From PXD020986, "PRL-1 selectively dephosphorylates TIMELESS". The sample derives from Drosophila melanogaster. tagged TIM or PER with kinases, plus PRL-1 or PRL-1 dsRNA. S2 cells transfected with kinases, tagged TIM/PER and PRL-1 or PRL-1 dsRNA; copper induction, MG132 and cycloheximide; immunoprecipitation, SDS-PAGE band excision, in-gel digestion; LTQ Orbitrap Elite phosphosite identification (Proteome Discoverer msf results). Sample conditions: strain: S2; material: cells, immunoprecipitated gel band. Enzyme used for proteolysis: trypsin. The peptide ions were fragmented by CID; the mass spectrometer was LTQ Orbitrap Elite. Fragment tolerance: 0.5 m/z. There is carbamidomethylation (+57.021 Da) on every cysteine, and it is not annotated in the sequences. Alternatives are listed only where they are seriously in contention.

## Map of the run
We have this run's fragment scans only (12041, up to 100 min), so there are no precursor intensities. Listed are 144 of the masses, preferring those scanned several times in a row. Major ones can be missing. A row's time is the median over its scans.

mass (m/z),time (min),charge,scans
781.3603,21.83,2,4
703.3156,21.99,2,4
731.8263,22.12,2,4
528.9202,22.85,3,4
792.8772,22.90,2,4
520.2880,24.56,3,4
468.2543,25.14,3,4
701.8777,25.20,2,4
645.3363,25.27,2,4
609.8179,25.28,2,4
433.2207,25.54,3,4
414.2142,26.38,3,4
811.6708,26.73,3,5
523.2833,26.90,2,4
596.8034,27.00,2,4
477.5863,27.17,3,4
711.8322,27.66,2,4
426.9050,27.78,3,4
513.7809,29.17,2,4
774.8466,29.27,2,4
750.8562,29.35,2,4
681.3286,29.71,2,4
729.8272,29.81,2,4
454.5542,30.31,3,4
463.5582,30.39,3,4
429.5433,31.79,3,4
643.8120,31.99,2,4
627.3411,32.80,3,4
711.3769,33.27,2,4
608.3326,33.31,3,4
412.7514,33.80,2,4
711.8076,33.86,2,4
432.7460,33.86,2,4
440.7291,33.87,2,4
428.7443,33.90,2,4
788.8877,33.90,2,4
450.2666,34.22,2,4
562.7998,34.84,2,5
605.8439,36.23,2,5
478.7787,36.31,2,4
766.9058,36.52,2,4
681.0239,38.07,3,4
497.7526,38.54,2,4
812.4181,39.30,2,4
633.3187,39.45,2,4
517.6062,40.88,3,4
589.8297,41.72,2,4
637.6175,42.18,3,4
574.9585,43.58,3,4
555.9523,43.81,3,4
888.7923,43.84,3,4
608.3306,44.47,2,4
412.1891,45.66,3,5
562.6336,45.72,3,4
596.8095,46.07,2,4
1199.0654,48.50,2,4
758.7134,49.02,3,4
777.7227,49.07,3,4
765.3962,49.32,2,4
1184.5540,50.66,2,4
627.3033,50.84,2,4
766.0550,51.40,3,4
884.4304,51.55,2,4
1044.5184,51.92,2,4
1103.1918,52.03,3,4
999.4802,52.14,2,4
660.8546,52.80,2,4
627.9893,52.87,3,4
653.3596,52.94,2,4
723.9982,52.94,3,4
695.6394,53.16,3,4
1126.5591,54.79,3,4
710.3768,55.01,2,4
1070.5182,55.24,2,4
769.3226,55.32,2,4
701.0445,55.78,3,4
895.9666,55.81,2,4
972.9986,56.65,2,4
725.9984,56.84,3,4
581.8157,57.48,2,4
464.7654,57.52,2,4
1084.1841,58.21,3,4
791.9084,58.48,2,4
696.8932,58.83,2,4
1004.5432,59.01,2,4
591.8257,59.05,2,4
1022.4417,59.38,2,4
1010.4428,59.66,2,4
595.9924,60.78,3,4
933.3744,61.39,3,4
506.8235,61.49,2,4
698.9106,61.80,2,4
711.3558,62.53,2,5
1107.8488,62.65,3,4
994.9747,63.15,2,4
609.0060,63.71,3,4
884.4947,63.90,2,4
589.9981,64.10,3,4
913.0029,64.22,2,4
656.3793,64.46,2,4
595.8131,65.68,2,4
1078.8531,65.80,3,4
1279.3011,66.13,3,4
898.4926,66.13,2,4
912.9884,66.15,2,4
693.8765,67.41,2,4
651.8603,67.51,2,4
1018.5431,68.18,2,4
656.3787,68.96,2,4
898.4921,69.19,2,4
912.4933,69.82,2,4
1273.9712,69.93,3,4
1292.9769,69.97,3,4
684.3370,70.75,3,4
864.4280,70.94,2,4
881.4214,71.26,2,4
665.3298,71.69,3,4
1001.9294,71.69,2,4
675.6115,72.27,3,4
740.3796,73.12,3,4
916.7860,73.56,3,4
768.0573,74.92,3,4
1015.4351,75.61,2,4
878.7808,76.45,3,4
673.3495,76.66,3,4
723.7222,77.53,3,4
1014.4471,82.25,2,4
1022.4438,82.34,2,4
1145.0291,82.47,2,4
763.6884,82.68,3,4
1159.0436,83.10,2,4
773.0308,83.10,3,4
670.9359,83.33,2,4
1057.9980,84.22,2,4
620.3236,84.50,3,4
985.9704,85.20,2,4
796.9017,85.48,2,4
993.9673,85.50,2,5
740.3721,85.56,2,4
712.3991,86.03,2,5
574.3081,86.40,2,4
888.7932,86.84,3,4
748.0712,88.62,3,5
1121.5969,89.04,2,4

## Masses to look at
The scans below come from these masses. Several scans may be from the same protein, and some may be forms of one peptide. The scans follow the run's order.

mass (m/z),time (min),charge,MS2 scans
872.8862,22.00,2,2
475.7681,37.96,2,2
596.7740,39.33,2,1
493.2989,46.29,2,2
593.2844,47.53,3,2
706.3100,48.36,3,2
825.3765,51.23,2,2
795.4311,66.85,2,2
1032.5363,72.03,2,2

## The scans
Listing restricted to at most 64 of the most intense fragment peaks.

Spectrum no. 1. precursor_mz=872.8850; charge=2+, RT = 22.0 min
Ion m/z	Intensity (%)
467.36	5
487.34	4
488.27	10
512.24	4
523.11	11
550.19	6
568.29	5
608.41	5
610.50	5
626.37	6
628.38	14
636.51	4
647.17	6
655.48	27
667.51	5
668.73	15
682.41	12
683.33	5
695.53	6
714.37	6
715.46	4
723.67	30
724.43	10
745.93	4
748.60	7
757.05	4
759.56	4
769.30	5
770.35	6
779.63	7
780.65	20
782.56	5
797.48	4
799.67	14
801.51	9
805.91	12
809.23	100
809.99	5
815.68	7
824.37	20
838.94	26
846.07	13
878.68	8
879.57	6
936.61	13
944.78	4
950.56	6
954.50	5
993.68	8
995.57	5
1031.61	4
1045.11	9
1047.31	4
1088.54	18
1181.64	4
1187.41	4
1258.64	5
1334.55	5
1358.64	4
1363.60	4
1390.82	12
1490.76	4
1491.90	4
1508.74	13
Annotation: y4 at 487.34 | y6 at 655.48 | y9 at 1031.61 | y10 at 1088.54 | y11²⁺ at 626.37 | y13 at 1508.74 | b6 at 714.37 | b7 at 801.51 | b10 at 1187.41 | b11 at 1258.64 | y7-H2O at 797.48 | y12-NH3 at 1363.60 | y13-H2O at 1490.76 | y13-H2O iso1 at 1491.90
First choice: HVQEYGSECPAPNTR, 0.99
Source protein: histone acetyltransferase (nej, M9MS40)

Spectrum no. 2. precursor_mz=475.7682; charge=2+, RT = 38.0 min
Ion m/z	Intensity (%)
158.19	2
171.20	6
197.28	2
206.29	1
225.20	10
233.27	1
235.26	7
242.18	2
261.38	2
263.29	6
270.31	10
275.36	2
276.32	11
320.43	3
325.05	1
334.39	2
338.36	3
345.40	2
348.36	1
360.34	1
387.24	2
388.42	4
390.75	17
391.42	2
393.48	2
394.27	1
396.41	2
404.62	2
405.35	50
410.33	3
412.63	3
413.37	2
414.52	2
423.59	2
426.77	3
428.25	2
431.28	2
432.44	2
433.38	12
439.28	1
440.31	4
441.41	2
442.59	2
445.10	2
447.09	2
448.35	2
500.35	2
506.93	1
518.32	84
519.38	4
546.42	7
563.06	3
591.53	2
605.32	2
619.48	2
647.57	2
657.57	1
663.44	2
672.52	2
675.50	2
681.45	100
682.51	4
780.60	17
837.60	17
Annotation: y2 at 276.32 | y3 at 405.35 | y4 at 518.32 | y5 at 681.45 | y6 at 780.60 | y6²⁺ at 390.75 | y7 at 837.60 | b2 at 171.20 | b3 at 270.31 | b4 at 433.38 | b5 at 546.42 | b6 at 675.50 | y4 iso1 at 519.38 | y5 iso1 at 682.51
First choice: LGVYIETR, 0.99
Source protein: histone acetyltransferase (nej, M9MS40)

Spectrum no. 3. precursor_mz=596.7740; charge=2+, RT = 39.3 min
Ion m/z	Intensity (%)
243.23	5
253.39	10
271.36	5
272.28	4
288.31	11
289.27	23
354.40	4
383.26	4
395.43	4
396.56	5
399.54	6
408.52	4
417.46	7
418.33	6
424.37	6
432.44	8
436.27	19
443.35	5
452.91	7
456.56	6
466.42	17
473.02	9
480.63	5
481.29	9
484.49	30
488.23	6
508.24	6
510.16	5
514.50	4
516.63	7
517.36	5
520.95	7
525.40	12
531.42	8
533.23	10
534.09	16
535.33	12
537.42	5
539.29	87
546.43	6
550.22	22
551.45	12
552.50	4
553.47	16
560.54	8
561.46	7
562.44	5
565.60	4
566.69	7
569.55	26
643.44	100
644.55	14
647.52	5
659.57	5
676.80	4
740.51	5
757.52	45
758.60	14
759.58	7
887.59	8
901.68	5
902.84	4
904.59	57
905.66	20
Annotation: y2 at 288.31 | y3 at 417.46 | y4 at 546.43 | y5 at 643.44 | y6 at 757.52 | y7 at 904.59 | b2 at 289.27 | b3 at 436.27 | b4 at 550.22 | b5 at 647.52 | y6-NH3 at 740.51 | b4-NH3 at 533.23 | y5 iso1 at 644.55 | y6 iso1 at 758.60 | y7 iso1 at 905.66
First choice: CQFNPEELR, 0.99
Source protein: histone acetyltransferase (nej, M9MS40)

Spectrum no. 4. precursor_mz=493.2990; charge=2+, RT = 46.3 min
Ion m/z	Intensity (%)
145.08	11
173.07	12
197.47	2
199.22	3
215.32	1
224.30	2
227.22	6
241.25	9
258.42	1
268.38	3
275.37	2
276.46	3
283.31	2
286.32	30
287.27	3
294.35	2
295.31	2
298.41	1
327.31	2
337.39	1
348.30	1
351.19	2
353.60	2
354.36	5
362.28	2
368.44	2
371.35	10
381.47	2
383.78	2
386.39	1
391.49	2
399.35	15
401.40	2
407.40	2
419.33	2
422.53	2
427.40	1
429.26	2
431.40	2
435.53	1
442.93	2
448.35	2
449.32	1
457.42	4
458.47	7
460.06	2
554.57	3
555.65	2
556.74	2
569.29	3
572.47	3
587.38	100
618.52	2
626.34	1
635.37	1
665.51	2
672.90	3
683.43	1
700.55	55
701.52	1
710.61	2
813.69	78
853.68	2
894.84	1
Annotation: y2 at 276.46 | y5 at 587.38 | y6 at 700.55 | y7 at 813.69 | y7²⁺ at 407.40 | b2 at 173.07 | b3 at 286.32 | b4 at 399.35 | b3-H2O at 268.38 | b4-H2O at 381.47 | a2 at 145.08 | y3-H2O or a4 at 371.35 | y6 iso1 at 701.52
First choice: TALLPTLEK, 0.99
Source protein: histone acetyltransferase (nej, M9MS40)

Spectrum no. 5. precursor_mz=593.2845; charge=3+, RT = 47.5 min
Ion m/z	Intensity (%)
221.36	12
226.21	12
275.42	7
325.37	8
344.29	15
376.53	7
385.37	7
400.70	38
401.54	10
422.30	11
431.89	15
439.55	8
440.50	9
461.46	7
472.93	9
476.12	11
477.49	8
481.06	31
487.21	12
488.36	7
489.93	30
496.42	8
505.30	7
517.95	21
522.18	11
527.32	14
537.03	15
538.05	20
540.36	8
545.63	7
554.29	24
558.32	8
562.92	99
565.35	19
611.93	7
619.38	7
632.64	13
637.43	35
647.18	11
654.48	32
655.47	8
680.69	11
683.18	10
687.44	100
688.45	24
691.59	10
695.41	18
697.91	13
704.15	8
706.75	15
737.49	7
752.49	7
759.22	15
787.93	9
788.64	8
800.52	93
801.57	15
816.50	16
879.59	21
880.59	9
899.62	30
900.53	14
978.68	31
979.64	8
Annotation: y4 at 527.32 | y5 at 687.44 | y5²⁺ at 344.29 | y6 at 800.52 | y7 at 899.62 | y9²⁺ at 562.92 | b4 at 540.36 | b5 at 654.48 | b7 at 879.59 | b7²⁺ at 440.50 | b8 at 978.68 | b8²⁺ at 489.93 | b11²⁺ at 706.75 | b12²⁺ at 787.93 | b2-NH3 at 275.42 | b5-NH3 at 637.43 | b8-H2O²⁺ at 481.06 | b13²⁺ or y13-H2O²⁺ at 816.50 | b5 iso1 at 655.47 | y5 iso1 at 688.45 | y6 iso1 at 801.57 | b7 iso1 at 880.59 | y7 iso1 at 900.53 | b8 iso1 at 979.64
First choice: KYTFNPQVLCCYGK, 0.99
Source protein: histone acetyltransferase (nej, M9MS40)

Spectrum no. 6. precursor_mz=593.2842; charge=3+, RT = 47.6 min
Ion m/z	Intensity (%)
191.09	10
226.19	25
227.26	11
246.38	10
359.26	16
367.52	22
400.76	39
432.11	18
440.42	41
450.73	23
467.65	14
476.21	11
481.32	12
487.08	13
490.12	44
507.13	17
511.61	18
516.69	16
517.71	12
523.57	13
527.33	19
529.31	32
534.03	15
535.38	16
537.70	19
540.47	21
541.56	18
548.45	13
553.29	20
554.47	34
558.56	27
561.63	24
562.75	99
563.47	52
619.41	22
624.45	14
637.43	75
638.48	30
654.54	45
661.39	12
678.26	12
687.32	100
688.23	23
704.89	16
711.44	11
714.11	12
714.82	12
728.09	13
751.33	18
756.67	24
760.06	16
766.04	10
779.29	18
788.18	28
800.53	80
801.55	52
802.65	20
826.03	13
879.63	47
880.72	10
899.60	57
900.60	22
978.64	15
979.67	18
Same precursor as scan 5 and at about the same time. Recurring here: that scan's b8, b8²⁺, b12²⁺, y4, y5, y6, y7 and y9²⁺.
Annotation: y4 at 527.33 | y5 at 687.32 | y6 at 800.53 | y6²⁺ at 400.76 | y7 at 899.60 | y9²⁺ at 562.75 | b4 at 540.47 | b5 at 654.54 | b7 at 879.63 | b7²⁺ at 440.42 | b8 at 978.64 | b8²⁺ at 490.12 | b12²⁺ at 788.18 | b5-NH3 at 637.43 | b5-NH3 iso1 at 638.48 | y5 iso1 at 688.23 | y6 iso1 at 801.55 | b7 iso1 at 880.72 | y7 iso1 at 900.60
First choice: KYTFNPQVLCCYGK, 0.99
Source protein: histone acetyltransferase (nej, M9MS40)

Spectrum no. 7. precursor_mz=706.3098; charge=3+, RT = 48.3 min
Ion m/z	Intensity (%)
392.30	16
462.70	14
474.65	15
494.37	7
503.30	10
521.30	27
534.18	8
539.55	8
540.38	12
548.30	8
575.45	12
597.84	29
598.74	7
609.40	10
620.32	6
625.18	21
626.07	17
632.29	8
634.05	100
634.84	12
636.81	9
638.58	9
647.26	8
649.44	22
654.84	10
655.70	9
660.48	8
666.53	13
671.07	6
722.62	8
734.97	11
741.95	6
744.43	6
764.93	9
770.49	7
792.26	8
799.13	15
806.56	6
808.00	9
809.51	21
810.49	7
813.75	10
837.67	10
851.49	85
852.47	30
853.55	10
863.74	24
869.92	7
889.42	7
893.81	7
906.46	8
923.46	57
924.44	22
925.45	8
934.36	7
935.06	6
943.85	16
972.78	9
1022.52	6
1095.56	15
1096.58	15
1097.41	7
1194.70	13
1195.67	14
Annotation: y3 at 392.30 | y4 at 521.30 | y5 at 649.44 | y6 at 809.51 | y7 at 923.46 | y8 at 1022.52 | y10²⁺ at 634.05 | b5 at 609.40 | b7 at 851.49 | b9 at 1095.56 | b9²⁺ at 548.30 | b10 at 1194.70 | b10²⁺ at 597.84 | b11²⁺ at 654.84 | b12²⁺ at 734.97 | b13²⁺ at 799.13 | b14²⁺ at 863.74 | y5-NH3 at 632.29 | y7-NH3 at 906.46 | b9-H2O²⁺ at 539.55 | b7 iso1 at 852.47 | y7 iso1 at 924.44
First choice: NDHLELEPFVNCQECGR, 0.99
Source protein: histone acetyltransferase (nej, M9MS40)

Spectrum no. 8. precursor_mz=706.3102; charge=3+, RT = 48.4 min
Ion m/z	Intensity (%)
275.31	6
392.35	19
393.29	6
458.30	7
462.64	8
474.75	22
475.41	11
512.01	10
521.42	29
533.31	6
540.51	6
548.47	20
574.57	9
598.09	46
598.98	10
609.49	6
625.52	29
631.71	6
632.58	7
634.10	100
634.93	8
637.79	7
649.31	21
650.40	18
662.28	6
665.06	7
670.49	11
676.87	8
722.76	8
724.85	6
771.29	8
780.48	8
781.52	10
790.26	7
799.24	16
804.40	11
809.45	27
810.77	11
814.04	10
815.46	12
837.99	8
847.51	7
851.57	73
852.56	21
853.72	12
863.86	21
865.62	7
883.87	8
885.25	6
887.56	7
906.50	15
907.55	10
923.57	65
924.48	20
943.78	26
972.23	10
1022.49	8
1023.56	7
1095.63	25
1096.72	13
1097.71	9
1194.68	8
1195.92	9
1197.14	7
Same precursor as scan 7 and at about the same time. The peaks in common include that scan's b14²⁺, y3, y4, y5, y6, y7, y8 and y10²⁺.
Annotation: y3 at 392.35 | y4 at 521.42 | y5 at 649.31 | y6 at 809.45 | y7 at 923.57 | y8 at 1022.49 | y8²⁺ at 512.01 | y10²⁺ at 634.10 | b5 at 609.49 | b7 at 851.57 | b8²⁺ at 474.75 | b9 at 1095.63 | b9²⁺ at 548.47 | b10 at 1194.68 | b10²⁺ at 598.09 | b13²⁺ at 799.24 | b14²⁺ at 863.86 | b15²⁺ at 943.78 | b16²⁺ at 972.23 | y7-NH3 at 906.50 | y3 iso1 at 393.29 | b7 iso1 at 852.56 | y7-NH3 iso1 at 907.55 | y7 iso1 at 924.48 | b9 iso1 at 1096.72
First choice: NDHLELEPFVNCQECGR, 0.99
Source protein: histone acetyltransferase (nej, M9MS40)

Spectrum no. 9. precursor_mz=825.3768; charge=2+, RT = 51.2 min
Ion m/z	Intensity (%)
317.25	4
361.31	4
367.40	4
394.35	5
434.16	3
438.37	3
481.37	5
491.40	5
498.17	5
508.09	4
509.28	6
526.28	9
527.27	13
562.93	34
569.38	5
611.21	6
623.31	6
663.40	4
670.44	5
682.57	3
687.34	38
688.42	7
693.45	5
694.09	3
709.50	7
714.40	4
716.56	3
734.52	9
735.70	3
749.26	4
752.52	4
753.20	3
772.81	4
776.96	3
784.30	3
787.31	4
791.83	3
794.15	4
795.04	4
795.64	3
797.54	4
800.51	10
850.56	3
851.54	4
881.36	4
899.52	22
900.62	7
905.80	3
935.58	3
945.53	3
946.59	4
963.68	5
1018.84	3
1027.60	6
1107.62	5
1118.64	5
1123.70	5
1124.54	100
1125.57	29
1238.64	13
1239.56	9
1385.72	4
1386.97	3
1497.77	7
Relative to scan 6, this peptide measures about 128.09 Da lighter. Shared peaks include that scan's y4, y5, y6, y7 and y9²⁺. Shifted by that mass: scan 6's b5 to 526.28 (b4 here), b8 to 850.56 (b7 here).
Annotation: y3 at 367.40 | y4 at 527.27 | y5 at 687.34 | y6 at 800.51 | y7 at 899.52 | y8 at 1027.60 | y9 at 1124.54 | y9²⁺ at 562.93 | y10 at 1238.64 | y11 at 1385.72 | y11²⁺ at 693.45 | b4 at 526.28 | b5 at 623.31 | b7 at 850.56 | b8 at 963.68 | b9 at 1123.70 | y9-NH3 at 1107.62 | b3-H2O at 394.35 | b6-NH3 at 734.52 | b8-H2O at 945.53 | b8-NH3 at 946.59 | a4 at 498.17 | a8 at 935.58 | y5 iso1 at 688.42 | b6-NH3 iso1 at 735.70 | y7 iso1 at 900.62 | y9 iso1 at 1125.57 | y10 iso1 at 1239.56
First choice: YTFNPQVLCCYGK, 0.99
Source protein: histone acetyltransferase (nej, M9MS40)

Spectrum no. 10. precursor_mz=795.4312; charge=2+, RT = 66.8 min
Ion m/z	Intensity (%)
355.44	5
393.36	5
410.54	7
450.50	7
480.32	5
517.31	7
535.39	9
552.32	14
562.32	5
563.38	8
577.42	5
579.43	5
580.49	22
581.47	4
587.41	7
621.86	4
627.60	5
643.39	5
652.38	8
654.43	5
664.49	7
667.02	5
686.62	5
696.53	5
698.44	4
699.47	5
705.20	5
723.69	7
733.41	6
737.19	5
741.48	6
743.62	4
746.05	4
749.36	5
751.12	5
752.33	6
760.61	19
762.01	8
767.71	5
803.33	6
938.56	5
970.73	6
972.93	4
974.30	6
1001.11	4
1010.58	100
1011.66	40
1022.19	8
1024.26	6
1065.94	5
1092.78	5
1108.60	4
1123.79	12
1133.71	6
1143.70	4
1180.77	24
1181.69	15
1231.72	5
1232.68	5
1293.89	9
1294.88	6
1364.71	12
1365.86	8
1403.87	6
Annotation: y8 at 1010.58 | y9 at 1123.79 | y10 at 1180.77 | y11 at 1293.89 | y12 at 1364.71 | b4 at 410.54 | b6 at 580.49 | b11 at 1231.72 | b4-NH3 at 393.36 | b5-NH3 at 450.50 | b6-NH3 at 563.38 | b9-NH3 at 938.56 | a6 at 552.32 | b6 iso1 at 581.47 | y8 iso1 at 1011.66 | y10 iso1 at 1181.69 | y11 iso1 at 1294.88 | y12 iso1 at 1365.86
First choice: PQALGIPDYFEIVK, 0.90
Source protein: histone acetyltransferase (nej, M9MS40)

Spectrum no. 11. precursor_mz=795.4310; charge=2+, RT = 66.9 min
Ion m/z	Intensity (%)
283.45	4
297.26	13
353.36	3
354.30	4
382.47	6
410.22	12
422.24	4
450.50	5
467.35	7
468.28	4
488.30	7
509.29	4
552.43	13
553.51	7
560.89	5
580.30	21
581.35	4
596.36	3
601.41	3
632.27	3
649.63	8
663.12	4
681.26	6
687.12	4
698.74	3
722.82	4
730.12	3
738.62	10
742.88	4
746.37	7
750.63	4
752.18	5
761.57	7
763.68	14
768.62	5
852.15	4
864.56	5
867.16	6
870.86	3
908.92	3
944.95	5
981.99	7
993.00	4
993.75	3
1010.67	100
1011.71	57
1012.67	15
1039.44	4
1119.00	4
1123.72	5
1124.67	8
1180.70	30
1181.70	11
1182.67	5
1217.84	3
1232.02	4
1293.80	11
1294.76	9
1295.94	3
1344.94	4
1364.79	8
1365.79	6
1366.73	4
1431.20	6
The same precursor as scan 10 and at about the same time. The peaks in common include that scan's b4, b6, y8, y9, y10, y11 and y12.
Annotation: y4 at 488.30 | y8 at 1010.67 | y9 at 1123.72 | y10 at 1180.70 | y11 at 1293.80 | y12 at 1364.79 | b3 at 297.26 | b4 at 410.22 | b5 at 467.35 | b6 at 580.30 | a6 at 552.43 | b6 iso1 at 581.35 | y8 iso1 at 1011.71 | y10 iso1 at 1181.70 | y11 iso1 at 1294.76 | y12 iso1 at 1365.79
First choice: PQALGIPDYFEIVK, 0.99
Source protein: histone acetyltransferase (nej, M9MS40)

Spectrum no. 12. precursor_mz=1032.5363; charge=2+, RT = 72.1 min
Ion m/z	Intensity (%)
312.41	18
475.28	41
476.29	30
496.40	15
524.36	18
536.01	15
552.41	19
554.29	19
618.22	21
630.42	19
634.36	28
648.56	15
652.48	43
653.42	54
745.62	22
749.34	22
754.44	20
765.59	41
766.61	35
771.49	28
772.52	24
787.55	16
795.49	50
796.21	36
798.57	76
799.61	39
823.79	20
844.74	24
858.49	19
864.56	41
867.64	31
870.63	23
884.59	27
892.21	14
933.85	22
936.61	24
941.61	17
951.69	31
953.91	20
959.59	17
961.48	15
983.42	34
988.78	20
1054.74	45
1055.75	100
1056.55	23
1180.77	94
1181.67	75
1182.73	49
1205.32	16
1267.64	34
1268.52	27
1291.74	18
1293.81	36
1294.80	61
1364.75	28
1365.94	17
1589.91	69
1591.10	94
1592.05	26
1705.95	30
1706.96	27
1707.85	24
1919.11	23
Against scan 10, the neutral mass is about 474.21 Da heavier. Shared peaks include scan 10's y10, y11 and y12. Shifted by that mass: that scan's b4 to 884.59 (b8 here), b6 to 1054.74 (b10 here), b11 to 1705.95 (b15 here).
Annotation: y6 at 798.57 | y10 at 1180.77 | y11 at 1293.81 | y12 at 1364.75 | y14 at 1589.91 | y14²⁺ at 795.49 | b4 at 475.28 | b7 at 771.49 | b8 at 884.59 | b9 at 941.61 | b10 at 1054.74 | b15 at 1705.95 | b5-H2O at 554.29 | b7-NH3 at 754.44 | b8-NH3 at 867.64 | y6 iso1 at 799.61 | y10 iso1 at 1181.67 | y12 iso1 at 1365.94 | b15 iso1 at 1706.96
First choice: YPVDPQALGIPDYFEIVK, 0.90
Source protein: histone acetyltransferase (nej, M9MS40)

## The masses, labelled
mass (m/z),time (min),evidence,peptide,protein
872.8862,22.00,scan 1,HVQEYGSECPAPNTR,nej
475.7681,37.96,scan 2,LGVYIETR,nej
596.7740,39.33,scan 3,CQFNPEELR,nej
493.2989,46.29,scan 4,TALLPTLEK,nej
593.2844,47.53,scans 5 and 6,KYTFNPQVLCCYGK,nej
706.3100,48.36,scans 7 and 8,NDHLELEPFVNCQECGR,nej
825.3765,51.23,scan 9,YTFNPQVLCCYGK,nej
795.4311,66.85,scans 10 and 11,PQALGIPDYFEIVK,nej
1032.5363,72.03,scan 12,YPVDPQALGIPDYFEIVK,nej

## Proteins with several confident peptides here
- Scans 1, 2, 3, 4, 5, 6, 7, 8, 9, 10, 11 and 12: 9 peptides of histone acetyltransferase (nej, M9MS40). These scans cover residues 1701-1718, 1731-1748, 1821-1834, 1900-1916, 1962-1969 and 2040-2054 of its 3282 residues.